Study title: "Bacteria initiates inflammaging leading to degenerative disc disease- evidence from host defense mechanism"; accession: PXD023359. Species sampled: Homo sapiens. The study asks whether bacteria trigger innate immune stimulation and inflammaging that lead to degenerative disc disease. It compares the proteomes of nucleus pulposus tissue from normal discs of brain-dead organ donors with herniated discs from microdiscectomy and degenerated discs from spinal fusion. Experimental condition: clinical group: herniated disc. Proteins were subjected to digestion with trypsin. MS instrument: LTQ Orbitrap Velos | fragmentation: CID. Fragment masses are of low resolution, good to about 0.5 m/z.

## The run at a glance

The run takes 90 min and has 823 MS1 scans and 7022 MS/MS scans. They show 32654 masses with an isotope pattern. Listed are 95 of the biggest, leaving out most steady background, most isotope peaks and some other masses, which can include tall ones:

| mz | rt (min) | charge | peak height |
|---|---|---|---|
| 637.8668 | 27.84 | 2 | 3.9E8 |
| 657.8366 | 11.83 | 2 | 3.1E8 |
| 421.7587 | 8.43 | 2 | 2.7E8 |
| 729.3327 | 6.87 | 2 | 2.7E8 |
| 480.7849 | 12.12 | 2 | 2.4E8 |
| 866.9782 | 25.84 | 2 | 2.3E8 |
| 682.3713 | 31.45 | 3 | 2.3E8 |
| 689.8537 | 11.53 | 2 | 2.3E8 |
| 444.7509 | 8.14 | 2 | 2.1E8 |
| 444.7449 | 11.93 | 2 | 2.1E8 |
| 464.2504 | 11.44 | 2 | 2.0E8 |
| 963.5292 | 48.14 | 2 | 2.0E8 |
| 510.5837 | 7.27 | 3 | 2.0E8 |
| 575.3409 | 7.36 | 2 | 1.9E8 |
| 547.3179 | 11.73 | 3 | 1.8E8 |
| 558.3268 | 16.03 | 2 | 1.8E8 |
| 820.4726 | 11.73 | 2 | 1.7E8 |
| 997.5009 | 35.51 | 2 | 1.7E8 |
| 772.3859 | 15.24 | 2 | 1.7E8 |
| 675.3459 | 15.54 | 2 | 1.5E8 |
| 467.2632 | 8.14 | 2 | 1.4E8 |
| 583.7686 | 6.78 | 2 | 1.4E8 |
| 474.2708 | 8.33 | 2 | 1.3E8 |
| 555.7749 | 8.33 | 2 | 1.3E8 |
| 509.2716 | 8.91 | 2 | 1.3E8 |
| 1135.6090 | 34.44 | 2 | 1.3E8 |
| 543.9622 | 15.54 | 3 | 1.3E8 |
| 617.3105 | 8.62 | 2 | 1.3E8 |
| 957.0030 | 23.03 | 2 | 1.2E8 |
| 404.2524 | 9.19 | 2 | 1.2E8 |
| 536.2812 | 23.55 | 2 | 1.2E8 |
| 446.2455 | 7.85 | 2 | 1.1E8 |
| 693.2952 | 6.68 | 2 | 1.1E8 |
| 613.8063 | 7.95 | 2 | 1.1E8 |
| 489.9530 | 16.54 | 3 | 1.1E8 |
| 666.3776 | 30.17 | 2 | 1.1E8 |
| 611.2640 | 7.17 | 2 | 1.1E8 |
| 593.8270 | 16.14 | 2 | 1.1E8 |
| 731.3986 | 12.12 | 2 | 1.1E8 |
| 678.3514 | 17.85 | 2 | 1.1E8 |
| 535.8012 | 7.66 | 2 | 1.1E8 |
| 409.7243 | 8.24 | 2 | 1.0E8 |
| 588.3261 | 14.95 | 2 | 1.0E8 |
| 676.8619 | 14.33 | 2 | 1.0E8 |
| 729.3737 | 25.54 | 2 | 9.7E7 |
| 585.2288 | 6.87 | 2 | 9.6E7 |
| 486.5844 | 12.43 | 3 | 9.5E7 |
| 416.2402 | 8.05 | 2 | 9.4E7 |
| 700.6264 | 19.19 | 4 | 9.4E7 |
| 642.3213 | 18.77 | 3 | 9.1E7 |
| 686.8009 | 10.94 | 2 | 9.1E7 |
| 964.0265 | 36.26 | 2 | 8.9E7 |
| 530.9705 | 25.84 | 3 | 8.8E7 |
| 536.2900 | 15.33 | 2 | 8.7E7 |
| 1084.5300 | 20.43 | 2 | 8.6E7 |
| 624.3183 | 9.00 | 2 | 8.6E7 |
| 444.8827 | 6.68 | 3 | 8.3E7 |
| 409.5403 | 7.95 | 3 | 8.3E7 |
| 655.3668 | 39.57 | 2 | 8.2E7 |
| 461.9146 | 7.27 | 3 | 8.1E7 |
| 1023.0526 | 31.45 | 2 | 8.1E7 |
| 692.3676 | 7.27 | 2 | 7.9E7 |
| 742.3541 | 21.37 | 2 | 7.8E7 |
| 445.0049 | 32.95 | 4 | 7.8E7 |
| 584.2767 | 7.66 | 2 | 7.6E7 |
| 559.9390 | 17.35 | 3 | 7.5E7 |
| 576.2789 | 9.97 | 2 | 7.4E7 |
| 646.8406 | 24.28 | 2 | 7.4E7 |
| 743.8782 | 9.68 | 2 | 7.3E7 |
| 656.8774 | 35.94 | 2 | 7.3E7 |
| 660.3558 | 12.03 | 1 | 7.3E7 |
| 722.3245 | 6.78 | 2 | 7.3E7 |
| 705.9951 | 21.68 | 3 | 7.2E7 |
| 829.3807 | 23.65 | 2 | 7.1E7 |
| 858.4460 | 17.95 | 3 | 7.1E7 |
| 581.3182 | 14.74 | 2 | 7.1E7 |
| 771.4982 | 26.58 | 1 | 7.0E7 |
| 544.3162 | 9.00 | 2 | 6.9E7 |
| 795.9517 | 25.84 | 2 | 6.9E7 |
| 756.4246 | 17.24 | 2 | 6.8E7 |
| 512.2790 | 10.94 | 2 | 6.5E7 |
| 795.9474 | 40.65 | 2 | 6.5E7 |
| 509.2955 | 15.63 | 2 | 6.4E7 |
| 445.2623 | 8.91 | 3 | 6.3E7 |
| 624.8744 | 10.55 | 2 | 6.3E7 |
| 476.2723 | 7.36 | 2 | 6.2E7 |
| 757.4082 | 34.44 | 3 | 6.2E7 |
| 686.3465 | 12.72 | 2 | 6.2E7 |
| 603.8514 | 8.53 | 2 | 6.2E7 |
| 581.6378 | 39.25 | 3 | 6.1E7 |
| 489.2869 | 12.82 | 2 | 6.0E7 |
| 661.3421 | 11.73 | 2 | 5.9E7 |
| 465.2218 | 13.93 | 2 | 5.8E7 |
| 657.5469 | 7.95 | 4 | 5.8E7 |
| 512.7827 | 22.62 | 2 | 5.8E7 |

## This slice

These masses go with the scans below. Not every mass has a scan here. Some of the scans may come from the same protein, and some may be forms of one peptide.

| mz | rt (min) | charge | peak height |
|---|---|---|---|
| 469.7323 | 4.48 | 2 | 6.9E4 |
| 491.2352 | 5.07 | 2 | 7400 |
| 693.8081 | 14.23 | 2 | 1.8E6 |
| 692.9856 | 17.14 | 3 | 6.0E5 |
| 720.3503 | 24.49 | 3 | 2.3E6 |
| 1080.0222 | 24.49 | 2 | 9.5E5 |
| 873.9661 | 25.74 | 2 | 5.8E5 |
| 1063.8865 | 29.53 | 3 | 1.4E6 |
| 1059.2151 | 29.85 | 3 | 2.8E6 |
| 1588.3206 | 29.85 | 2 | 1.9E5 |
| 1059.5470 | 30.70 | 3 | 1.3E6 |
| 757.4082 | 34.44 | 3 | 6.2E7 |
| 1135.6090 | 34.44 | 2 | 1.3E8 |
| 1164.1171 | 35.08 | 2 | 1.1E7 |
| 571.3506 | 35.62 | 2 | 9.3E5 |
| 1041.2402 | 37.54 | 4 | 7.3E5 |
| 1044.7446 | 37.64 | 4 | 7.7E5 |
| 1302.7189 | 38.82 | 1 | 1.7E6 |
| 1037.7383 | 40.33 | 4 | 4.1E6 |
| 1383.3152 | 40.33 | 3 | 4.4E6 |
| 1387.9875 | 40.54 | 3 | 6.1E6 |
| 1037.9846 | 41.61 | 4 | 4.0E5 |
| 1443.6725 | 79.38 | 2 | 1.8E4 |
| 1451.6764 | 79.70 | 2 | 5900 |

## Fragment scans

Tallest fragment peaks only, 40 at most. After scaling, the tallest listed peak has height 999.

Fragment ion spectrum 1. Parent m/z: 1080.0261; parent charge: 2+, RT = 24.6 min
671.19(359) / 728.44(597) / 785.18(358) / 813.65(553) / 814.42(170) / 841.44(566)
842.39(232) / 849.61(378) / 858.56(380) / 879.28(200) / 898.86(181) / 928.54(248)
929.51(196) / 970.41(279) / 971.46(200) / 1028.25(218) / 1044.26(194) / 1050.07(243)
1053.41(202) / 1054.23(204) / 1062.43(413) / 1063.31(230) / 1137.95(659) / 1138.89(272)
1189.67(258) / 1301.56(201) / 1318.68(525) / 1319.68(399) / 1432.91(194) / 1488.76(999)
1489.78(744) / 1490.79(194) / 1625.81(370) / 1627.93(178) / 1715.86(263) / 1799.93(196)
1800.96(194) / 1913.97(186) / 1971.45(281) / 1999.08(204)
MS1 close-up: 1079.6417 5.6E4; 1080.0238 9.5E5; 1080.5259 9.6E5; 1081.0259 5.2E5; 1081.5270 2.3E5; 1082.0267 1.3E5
Annotated peaks:
- b5, 671.19
- b6, 728.44
- y15(2+), 813.65
- b7, 841.44
- b7 iso1, 842.39
- y8, 858.56
- y16(2+), 879.28
- y17(2+), 928.54
- b8, 970.41
- b8 iso1, 971.46
- y11, 1189.67
- b11, 1301.56
- y12, 1318.68
- y12 iso1, 1319.68
- y14, 1488.76
- y14 iso1, 1489.78
- y15, 1625.81
- b15, 1715.86
- b17, 1913.97
- y18, 1999.08
Candidates, best first: {"C[+57.0215]E[+14.0157]VMHGIEDSEATLEVVVK": 0.90}

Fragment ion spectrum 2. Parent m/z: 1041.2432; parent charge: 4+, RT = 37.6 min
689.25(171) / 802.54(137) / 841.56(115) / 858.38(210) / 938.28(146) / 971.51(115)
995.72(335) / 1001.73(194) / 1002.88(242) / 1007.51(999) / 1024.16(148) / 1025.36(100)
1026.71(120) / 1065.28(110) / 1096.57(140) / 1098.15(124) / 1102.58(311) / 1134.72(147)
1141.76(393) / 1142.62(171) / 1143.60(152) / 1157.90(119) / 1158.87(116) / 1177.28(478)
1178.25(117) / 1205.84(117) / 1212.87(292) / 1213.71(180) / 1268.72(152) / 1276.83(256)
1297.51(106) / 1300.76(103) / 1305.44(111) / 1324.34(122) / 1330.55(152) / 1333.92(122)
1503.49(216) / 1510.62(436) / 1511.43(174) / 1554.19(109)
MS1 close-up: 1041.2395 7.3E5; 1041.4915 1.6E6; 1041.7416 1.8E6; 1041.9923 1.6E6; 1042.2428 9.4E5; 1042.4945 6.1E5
Annotated peaks:
- y6, 689.25
- y7, 802.54
- b8, 858.38
- b9, 971.51
- y17(2+), 995.72
- y26(3+), 1007.51
- y29(3+), 1102.58
- y19(2+), 1141.76
- y20(2+), 1177.28
- y21(2+), 1212.87
- y22(2+), 1276.83
- y26(2+), 1510.62
Candidates, best first: {"AC[+57.0215]LQNSAIIATPEQLQAAYEDGFHQC[+71.0371]DAGWLADQTVR": 0.30, "anything else": 0.70}

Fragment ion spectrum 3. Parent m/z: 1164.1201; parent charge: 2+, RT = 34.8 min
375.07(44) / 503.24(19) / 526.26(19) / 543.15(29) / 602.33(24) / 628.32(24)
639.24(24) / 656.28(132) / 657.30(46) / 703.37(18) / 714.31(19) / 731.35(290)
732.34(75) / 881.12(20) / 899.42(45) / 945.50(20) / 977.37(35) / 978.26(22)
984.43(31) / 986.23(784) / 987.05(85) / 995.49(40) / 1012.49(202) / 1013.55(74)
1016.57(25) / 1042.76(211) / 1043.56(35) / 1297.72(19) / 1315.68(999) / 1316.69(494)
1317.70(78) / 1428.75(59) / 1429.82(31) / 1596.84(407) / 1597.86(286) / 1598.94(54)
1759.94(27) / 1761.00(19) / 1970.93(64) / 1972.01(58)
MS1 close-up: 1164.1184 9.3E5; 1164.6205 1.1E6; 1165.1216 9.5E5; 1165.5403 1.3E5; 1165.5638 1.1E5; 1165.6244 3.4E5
Annotated peaks:
- y3, 375.07
- y4, 503.24
- y5, 602.33
- a6, 703.37
- b6 or y6, 731.35
- b8, 899.42
- y8, 945.50
- a9, 984.43
- y18(2+), 986.23
- b9-NH3, 995.49
- b9, 1012.49
- b9 iso1, 1013.55
- y9, 1016.57
- y19(2+), 1042.76
- y12-H2O, 1297.72
- y12, 1315.68
- y12 iso1, 1316.69
- y13, 1428.75
- y13 iso1, 1429.82
- y15, 1596.84
- y15 iso1, 1597.86
- y16, 1759.94
- y16 iso1, 1761.00
- y18, 1970.93
- y18 iso1, 1972.01
Candidates, best first: {"[+57.0215]-VSLPNYPAIPSDATLEVQSLR": 0.70, "anything else": 0.30}

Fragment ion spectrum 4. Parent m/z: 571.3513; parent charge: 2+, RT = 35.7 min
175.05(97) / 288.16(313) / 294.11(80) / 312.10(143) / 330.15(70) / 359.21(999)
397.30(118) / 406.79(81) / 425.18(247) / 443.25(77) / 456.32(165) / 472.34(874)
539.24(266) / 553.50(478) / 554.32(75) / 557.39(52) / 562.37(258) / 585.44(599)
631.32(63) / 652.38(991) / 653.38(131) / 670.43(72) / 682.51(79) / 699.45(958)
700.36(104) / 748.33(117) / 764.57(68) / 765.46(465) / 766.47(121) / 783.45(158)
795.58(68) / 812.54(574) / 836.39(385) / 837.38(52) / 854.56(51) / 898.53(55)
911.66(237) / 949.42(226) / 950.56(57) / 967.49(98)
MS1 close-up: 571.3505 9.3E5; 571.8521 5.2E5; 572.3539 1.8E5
Annotated peaks:
- y1, 175.05
- y2, 288.16
- y3, 359.21
- b3-H2O, 425.18
- b3, 443.25
- y4, 472.34
- b4-H2O, 539.24
- b4, 557.39
- precursor-H2O(2+), 562.37
- y5, 585.44
- b5-H2O, 652.38
- b5-H2O iso1, 653.38
- b5, 670.43
- y6-NH3, 682.51
- y6, 699.45
- y6 iso1, 700.36
- b6-H2O, 765.46
- b6-H2O iso1, 766.47
- b6, 783.45
- b7-H2O, 836.39
- b7, 854.56
- b8, 967.49
Candidates, best first: {"[+42.0106]-MLRNLLALR": 0.80, "[+42.0106]-MRLNLLALR": 0.15}

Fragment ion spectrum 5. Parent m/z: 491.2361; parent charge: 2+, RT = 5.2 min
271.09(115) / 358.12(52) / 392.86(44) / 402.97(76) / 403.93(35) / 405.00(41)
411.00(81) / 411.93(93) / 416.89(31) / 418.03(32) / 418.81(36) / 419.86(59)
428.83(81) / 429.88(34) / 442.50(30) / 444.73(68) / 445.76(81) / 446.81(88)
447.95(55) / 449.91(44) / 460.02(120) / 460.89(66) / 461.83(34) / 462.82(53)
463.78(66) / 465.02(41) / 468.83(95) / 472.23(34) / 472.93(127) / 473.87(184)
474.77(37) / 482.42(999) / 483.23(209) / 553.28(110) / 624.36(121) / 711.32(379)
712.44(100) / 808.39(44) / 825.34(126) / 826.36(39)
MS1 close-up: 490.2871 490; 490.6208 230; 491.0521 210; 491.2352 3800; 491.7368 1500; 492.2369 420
Annotated peaks:
- b2, 271.09
- b3, 358.12
- precursor-H2O(2+), 482.42
- y4, 553.28
- y5, 624.36
- y6, 711.32
- y6 iso1, 712.44
- y7-NH3, 808.39
- y7, 825.34
- y7 iso1, 826.36
Candidates, best first: {"[+57.0215]-VNSAYQDK": 0.85, "anything else": 0.15}

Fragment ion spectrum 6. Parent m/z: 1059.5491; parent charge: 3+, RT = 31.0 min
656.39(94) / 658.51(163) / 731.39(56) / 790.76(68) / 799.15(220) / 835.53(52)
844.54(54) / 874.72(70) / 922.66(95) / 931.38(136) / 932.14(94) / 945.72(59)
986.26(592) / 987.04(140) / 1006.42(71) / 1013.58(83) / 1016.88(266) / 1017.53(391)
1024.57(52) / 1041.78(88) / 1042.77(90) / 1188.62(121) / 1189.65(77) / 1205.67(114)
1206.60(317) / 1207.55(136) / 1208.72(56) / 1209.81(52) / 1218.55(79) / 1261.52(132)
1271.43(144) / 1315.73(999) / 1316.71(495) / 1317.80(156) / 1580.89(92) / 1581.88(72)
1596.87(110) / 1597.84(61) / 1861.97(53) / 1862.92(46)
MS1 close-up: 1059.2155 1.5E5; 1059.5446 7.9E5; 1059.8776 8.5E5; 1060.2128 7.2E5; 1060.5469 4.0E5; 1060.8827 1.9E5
Annotated peaks:
- y12(2+), 658.51
- y6, 731.39
- y15(2+), 799.15
- y7, 844.54
- b17-H2O(2+), 922.66
- b17(2+), 931.38
- y8, 945.72
- y18(2+), 986.26
- b9, 1006.42
- y9, 1016.88
- y19(2+), 1042.77
- b11-H2O, 1188.62
- b11, 1206.60
- b11 iso1, 1207.55
- y11, 1218.55
- y12, 1315.73
- y12 iso1, 1316.71
- b14, 1580.89
- b14 iso1, 1581.88
- y15, 1596.87
- y15 iso1, 1597.84
- b17, 1861.97
- b17 iso1, 1862.92
Candidates, best first: {"VN[+0.9840]SAYQDKVSLPNYPAIPSDATLEVQSLR": 0.55, "VNSAYQ[+0.9840]DKVSLPNYPAIPSDATLEVQSLR": 0.25, "anything else": 0.20}

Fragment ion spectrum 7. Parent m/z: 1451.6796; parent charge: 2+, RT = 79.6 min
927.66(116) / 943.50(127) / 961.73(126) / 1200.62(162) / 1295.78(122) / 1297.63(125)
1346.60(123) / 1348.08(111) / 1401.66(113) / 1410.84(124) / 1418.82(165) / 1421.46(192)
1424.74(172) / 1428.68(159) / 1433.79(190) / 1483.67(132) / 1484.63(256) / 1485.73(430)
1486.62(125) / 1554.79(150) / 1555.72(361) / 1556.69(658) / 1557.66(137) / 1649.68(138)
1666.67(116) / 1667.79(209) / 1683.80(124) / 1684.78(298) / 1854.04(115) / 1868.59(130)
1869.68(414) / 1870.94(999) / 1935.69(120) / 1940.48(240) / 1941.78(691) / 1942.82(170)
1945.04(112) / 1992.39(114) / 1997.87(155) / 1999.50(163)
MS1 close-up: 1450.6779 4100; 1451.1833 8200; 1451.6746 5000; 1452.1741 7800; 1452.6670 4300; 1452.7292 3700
Annotated peaks:
- b9, 961.73
- y11, 1297.63
- y12, 1428.68
- y13, 1485.73
- y13 iso1, 1486.62
- y14, 1556.69
- y14 iso1, 1557.66
- y15-H2O, 1666.67
- y15-NH3, 1667.79
- y15, 1684.78
- y16, 1870.94
- y17, 1941.78
- y17 iso1, 1942.82
Candidates, best first: {"LATTGQLYLAWQAGMDM[+15.9949]C[+57.0215]SAGWLADR": 0.85, "anything else": 0.15}

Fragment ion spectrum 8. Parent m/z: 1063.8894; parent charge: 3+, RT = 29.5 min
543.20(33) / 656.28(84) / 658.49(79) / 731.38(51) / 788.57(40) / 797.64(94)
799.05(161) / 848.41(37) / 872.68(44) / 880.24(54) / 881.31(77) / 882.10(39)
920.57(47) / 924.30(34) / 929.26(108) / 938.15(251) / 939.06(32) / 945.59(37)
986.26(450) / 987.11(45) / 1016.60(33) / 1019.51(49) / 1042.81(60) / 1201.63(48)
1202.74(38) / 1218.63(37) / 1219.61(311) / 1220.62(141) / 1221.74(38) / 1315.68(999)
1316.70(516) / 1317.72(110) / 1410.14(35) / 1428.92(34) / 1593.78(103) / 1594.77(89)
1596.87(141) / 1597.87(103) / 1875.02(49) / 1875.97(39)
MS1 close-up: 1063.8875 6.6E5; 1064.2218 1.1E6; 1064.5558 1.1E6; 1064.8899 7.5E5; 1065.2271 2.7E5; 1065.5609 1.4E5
Annotated peaks: none made
Candidates, best first: not identified

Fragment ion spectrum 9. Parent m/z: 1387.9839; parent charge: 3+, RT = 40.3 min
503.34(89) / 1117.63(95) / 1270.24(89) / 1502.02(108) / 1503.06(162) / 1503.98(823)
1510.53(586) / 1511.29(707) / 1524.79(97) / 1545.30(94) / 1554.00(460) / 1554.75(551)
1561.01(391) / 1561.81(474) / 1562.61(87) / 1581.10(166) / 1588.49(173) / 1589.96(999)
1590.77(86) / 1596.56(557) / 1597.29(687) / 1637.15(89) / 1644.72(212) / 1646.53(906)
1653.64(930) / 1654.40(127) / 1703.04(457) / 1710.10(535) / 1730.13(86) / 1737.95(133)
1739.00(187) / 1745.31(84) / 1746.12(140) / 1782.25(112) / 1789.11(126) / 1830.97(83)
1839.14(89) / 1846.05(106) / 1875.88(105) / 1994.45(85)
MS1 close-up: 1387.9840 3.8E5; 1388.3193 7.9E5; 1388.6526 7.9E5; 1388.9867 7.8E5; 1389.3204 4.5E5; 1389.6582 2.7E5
Annotated peaks: none made
Candidates, best first: unidentified

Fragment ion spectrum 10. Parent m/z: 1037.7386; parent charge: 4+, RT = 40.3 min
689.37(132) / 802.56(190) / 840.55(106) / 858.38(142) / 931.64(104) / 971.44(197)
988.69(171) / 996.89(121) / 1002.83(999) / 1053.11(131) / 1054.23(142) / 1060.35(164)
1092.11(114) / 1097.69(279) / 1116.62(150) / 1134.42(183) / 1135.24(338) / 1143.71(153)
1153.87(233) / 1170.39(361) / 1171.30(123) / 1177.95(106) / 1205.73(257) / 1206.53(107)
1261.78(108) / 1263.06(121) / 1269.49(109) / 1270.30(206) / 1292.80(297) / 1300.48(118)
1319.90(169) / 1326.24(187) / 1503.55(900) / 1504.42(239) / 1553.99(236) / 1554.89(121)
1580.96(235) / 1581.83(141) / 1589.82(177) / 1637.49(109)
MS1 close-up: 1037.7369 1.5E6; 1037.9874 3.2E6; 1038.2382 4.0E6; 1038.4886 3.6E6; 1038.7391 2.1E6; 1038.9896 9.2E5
Annotated peaks:
- y6, 689.37
- y7, 802.56
- b8-H2O, 840.55
- b8, 858.38
- b9, 971.44
- y8 or y17(2+), 988.69
- y26(3+), 1002.83
- y18(2+), 1053.11
- y29(3+), 1097.69
- y10, 1116.62
- y19(2+), 1134.42
- b11, 1143.71
- y20(2+), 1170.39
- y21(2+), 1205.73
- y22(2+), 1269.49
- y23(2+), 1326.24
- y26(2+), 1503.55
- y27(2+), 1553.99
- b29(2+), 1580.96
Candidates, best first: {"AC[+57.0215]LQNSAIIATPEQLQAAYEDGFHQC[+57.0215]DAGWLADQTVR": 0.90}

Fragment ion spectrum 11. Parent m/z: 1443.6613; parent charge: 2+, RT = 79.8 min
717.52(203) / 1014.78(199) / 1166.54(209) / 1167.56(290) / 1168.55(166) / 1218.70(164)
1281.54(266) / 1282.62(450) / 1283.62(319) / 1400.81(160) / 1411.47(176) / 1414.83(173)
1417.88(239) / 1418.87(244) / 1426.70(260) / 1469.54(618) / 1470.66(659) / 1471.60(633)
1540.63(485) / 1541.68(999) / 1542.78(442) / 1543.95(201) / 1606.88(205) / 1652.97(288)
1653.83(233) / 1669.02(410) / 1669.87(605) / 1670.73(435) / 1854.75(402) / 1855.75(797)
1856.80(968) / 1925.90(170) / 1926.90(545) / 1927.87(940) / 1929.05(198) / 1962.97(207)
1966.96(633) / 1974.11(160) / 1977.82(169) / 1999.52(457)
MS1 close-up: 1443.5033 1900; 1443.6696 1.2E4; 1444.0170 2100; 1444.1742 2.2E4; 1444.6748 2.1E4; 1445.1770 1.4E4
Against scan 7, this peptide measures about 16.04 Da lighter. Shifted by that mass: scan 7's y11 to 1281.54, y13 to 1469.54, y14 to 1540.63, y16 to 1854.75, y17 to 1925.90.
Annotated peaks:
- y6, 717.52
- y10, 1166.54
- b11, 1218.70
- y11, 1281.54
- b13-NH3, 1400.81
- b13, 1417.88
- b13 iso1, 1418.87
- y13, 1469.54
- y13 iso1, 1470.66
- y14, 1540.63
- y16, 1854.75
- y17, 1925.90
Candidates, best first: {"LATTGQLYLAWQAGMDMC[+57.0215]SAGWLADR": 0.90}

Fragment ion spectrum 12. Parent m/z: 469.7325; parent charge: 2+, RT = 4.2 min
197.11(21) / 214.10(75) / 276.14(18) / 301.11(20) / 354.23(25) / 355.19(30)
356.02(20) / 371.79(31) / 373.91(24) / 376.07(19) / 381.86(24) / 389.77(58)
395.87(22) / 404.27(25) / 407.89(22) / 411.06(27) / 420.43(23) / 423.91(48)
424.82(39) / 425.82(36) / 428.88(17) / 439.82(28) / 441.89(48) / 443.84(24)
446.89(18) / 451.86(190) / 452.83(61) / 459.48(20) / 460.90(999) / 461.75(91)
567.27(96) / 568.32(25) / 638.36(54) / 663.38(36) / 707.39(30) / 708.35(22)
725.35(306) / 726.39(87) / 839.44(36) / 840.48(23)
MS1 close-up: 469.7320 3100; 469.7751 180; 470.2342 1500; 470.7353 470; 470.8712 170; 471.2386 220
Annotated peaks: none made
Candidates, best first: no reliable match

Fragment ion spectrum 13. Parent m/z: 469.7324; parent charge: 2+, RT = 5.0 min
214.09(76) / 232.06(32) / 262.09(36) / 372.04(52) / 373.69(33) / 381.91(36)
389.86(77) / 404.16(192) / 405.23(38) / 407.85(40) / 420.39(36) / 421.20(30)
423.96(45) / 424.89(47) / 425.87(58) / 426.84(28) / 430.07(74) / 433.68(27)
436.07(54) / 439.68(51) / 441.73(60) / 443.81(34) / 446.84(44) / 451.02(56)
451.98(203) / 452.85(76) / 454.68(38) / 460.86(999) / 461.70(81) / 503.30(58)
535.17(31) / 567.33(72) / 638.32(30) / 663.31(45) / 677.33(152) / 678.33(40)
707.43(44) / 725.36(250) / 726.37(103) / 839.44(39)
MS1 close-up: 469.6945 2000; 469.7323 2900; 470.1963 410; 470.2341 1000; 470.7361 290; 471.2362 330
Annotated peaks: none made
Candidates, best first: unassigned

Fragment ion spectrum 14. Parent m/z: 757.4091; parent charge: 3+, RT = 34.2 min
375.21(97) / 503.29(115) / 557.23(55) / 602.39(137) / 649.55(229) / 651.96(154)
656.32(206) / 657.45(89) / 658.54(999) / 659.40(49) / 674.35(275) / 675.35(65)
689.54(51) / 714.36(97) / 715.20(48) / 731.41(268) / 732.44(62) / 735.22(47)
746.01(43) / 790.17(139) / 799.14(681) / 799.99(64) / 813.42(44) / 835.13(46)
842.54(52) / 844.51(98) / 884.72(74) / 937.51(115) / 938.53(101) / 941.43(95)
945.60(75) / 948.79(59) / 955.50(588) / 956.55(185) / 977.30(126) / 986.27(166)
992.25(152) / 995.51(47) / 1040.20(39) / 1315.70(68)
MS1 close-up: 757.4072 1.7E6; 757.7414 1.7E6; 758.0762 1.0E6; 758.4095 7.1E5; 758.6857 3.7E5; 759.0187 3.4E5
Annotated peaks:
- y3, 375.21
- y4, 503.29
- y10-H2O(2+), 557.23
- y5, 602.39
- y12-H2O(2+), 649.55
- b6-H2O, 656.32
- b6-H2O iso1, 657.45
- y12(2+), 658.54
- b6, 674.35
- b6 iso1, 675.35
- y6-NH3 or b14(2+), 714.36
- y6, 731.41
- y6 iso1, 732.44
- y15-H2O(2+), 790.17
- y15(2+), 799.14
- b16(2+), 835.13
- b8, 842.54
- y7, 844.51
- b17(2+), 884.72
- y17(2+) or b9-H2O, 937.51
- y8, 945.60
- b18(2+), 948.79
- b9, 955.50
- b9 iso1, 956.55
- y18(2+), 986.27
- b19(2+), 992.25
- y12, 1315.70
Candidates, best first: {"VSLPNYPAIPSDATLEVQSLR": 0.99}

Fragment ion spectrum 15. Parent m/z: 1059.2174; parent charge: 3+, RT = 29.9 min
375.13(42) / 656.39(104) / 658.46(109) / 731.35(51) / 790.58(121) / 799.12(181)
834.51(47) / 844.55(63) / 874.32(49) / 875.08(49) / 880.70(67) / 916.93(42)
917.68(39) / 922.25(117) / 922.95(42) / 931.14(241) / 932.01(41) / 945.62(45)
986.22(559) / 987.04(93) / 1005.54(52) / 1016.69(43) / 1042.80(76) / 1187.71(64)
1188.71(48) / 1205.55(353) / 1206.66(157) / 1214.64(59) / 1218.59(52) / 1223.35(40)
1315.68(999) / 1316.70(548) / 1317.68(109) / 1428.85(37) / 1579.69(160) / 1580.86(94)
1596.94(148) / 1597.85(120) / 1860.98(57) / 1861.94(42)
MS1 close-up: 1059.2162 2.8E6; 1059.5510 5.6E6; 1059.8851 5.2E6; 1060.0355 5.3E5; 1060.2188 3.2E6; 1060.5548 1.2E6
Compared with scan 14, this peptide measures about 905.42 Da heavier. Recurring here: scan 14's y3, y6, y7, y8, y12, y12(2+), y15(2+) and y18(2+). Moved by the same mass: scan 14's b6 to 1579.69 (b14 here), b9 to 1860.98 (b17 here).
Annotated peaks:
- y3, 375.13
- y12(2+), 658.46
- y6, 731.35
- b14(2+), 790.58
- y15(2+), 799.12
- y7, 844.55
- b16(2+), 874.32
- y16(2+), 880.70
- b17-H2O(2+), 922.25
- b17(2+), 931.14
- y8, 945.62
- y18(2+), 986.22
- b9, 1005.54
- y9, 1016.69
- y19(2+), 1042.80
- b11-H2O, 1187.71
- b11-H2O iso1, 1188.71
- b11, 1205.55
- b11 iso1, 1206.66
- y11, 1218.59
- b23(2+), 1223.35
- y12, 1315.68
- y12 iso1, 1316.70
- y13, 1428.85
- b14, 1579.69
- b14 iso1, 1580.86
- y15, 1596.94
- y15 iso1, 1597.85
- b17, 1860.98
- b17 iso1, 1861.94
Candidates, best first: {"VNSAYQDKVSLPNYPAIPSDATLEVQSLR": 0.90}

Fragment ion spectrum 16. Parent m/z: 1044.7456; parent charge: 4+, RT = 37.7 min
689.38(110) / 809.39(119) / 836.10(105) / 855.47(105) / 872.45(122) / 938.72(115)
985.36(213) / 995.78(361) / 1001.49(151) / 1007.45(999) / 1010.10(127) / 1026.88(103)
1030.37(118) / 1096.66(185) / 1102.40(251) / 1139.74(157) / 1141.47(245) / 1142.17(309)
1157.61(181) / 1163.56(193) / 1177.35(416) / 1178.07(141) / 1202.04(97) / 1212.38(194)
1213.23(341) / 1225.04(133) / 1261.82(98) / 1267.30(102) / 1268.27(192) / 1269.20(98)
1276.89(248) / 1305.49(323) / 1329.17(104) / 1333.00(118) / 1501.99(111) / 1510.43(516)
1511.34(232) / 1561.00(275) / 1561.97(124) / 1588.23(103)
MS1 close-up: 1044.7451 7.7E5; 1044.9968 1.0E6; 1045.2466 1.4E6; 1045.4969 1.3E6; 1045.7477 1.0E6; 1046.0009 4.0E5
Annotated peaks: none made
Candidates, best first: no peptide assigned

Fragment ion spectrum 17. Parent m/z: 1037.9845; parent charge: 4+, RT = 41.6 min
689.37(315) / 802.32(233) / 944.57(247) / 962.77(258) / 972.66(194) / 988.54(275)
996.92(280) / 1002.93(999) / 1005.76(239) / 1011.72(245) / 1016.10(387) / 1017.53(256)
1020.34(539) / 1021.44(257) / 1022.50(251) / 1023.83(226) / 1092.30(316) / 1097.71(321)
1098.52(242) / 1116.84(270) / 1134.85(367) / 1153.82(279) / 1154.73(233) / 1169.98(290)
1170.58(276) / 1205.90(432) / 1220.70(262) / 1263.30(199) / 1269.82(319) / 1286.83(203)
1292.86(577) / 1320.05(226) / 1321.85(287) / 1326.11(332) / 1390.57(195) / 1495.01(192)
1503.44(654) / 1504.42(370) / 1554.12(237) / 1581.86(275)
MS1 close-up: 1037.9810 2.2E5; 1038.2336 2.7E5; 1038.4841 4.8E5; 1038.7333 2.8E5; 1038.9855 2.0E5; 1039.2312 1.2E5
Annotated peaks:
- y6, 689.37
- y7, 802.32
- y8, 988.54
- y26(3+), 1002.93
- y10, 1116.84
- y19(2+), 1134.85
- y20(2+), 1170.58
- y21(2+), 1205.90
- y22(2+), 1269.82
- y24(2+), 1390.57
- y26(2+), 1503.44
- y27(2+), 1554.12
Candidates, best first: {"AC[+57.0215]LQNSAIIATPEQLQAAYEDGFHQ[+0.9840]C[+57.0215]DAGWLADQTVR": 0.35, "AC[+57.0215]LQN[+0.9840]SAIIATPEQLQAAYEDGFHQC[+57.0215]DAGWLADQTVR": 0.15, "AC[+57.0215]LQNSAIIATPEQLQAAYEDGFHQC[+57.0215]DAGWLADQTVR picked at isotope +1": 0.10, "AC[+57.0215]LQNSAIIATPEQ[+0.9840]LQAAYEDGFHQC[+57.0215]DAGWLADQTVR": 0.10, "anything else": 0.30}

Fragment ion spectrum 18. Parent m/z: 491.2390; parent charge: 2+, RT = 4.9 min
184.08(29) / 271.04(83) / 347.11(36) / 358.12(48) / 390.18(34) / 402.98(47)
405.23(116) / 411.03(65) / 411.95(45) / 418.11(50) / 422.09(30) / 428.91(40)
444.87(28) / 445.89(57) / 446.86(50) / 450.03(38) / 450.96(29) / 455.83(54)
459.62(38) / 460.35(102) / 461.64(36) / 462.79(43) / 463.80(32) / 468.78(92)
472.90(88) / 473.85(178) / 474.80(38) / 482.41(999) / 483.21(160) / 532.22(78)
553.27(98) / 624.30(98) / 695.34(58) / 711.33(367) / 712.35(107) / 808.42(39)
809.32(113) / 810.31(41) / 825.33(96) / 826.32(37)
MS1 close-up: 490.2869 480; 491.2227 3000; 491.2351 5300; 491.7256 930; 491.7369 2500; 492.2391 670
Same precursor as scan 5 and at about the same time. Recurring here: scan 5's b2, b3, y4, y5, y6 and y7.
Annotated peaks:
- b2, 271.04
- b3, 358.12
- y3, 390.18
- precursor-H2O(2+), 482.41
- y4, 553.27
- y5, 624.30
- y6, 711.33
- y6 iso1, 712.35
- y7-NH3, 808.42
- y7, 825.33
- y7 iso1, 826.32
Candidates, best first: {"[+57.0215]-VNSAYQDK": 0.85, "anything else": 0.15}

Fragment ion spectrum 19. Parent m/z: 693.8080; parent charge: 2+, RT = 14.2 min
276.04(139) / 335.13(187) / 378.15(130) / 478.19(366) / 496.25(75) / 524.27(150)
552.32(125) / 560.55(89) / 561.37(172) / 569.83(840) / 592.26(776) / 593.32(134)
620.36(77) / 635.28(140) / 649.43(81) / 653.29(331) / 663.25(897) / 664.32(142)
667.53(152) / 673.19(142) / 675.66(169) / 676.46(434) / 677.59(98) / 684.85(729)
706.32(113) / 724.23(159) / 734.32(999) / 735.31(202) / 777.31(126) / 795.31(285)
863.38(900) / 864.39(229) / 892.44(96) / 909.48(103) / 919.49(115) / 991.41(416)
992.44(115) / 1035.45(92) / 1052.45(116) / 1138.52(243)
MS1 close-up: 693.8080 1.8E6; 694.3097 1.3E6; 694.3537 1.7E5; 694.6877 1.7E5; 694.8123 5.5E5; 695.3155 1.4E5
Annotated peaks:
- y2, 335.13
- b3-H2O, 378.15
- y3, 478.19
- b4, 524.27
- y9(2+), 569.83
- y4, 592.26
- y4 iso1, 593.32
- y10(2+), 620.36
- b5-H2O, 635.28
- b5, 653.29
- y5, 663.25
- y5 iso1, 664.32
- precursor-H2O(2+), 684.85
- b6-H2O, 706.32
- b6, 724.23
- y6, 734.32
- y6 iso1, 735.31
- b7-H2O, 777.31
- b7, 795.31
- y7, 863.38
- y7 iso1, 864.39
- b8-NH3, 892.44
- b8, 909.48
- y8, 991.41
- y8 iso1, 992.44
- b9-NH3, 1035.45
- b9, 1052.45
- y9, 1138.52
Candidates, best first: {"FTFQEAANE[+14.0157]C[+57.0215]R": 0.90}

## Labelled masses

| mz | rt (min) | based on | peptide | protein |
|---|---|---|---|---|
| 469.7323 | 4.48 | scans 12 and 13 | unknown | - |
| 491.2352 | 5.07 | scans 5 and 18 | [+57.0215]-VNSAYQDK | ACAN |
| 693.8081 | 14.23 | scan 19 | FTFQEAANE[+14.0157]C[+57.0215]R | ACAN |
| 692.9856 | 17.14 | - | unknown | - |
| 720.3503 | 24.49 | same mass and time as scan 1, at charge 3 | C[+57.0215]E[+14.0157]VMHGIEDSEATLEVVVK | ACAN |
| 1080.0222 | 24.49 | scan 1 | C[+57.0215]E[+14.0157]VMHGIEDSEATLEVVVK | ACAN |
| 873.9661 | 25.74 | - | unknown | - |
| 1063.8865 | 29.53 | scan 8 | unknown | - |
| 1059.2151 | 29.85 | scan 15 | VNSAYQDKVSLPNYPAIPSDATLEVQSLR | ACAN |
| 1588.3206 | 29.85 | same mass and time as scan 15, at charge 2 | VNSAYQDKVSLPNYPAIPSDATLEVQSLR | ACAN |
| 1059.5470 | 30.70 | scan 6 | VN[+0.9840]SAYQDKVSLPNYPAIPSDATLEVQSLR (uncertain) | ACAN, if the peptide is right |
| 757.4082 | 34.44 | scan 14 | VSLPNYPAIPSDATLEVQSLR | ACAN |
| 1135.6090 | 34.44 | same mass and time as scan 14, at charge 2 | VSLPNYPAIPSDATLEVQSLR | ACAN |
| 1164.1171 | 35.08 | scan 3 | [+57.0215]-VSLPNYPAIPSDATLEVQSLR (uncertain) | ACAN, if the peptide is right |
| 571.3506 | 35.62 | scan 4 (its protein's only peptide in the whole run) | [+42.0106]-MLRNLLALR (uncertain) | COX7A2, if the peptide is right (rests on one peptide) |
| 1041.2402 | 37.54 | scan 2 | AC[+57.0215]LQNSAIIATPEQLQAAYEDGFHQC[+71.0371]DAGWLADQTVR (only a guess) | ACAN, if the peptide is right |
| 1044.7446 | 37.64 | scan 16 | unknown | - |
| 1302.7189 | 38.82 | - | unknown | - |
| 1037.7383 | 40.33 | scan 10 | AC[+57.0215]LQNSAIIATPEQLQAAYEDGFHQC[+57.0215]DAGWLADQTVR | ACAN |
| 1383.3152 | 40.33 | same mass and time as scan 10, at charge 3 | AC[+57.0215]LQNSAIIATPEQLQAAYEDGFHQC[+57.0215]DAGWLADQTVR | ACAN |
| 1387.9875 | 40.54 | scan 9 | unknown | - |
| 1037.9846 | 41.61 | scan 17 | AC[+57.0215]LQNSAIIATPEQLQAAYEDGFHQ[+0.9840]C[+57.0215]DAGWLADQTVR (only a guess) | ACAN, if the peptide is right |
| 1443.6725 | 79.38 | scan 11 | LATTGQLYLAWQAGMDMC[+57.0215]SAGWLADR | ACAN |
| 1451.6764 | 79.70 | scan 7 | LATTGQLYLAWQAGMDM[+15.9949]C[+57.0215]SAGWLADR | ACAN |

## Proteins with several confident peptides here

- Scans 1, 5, 7, 10, 11, 14, 15, 18 and 19: 7 peptides of Aggrecan core protein (ACAN, P16112). These scans cover residues 96-124, 133-151, 174-210, 264-274 and 280-305 of its 2530 residues. Scans 2, 3, 6 and 17 may belong here too.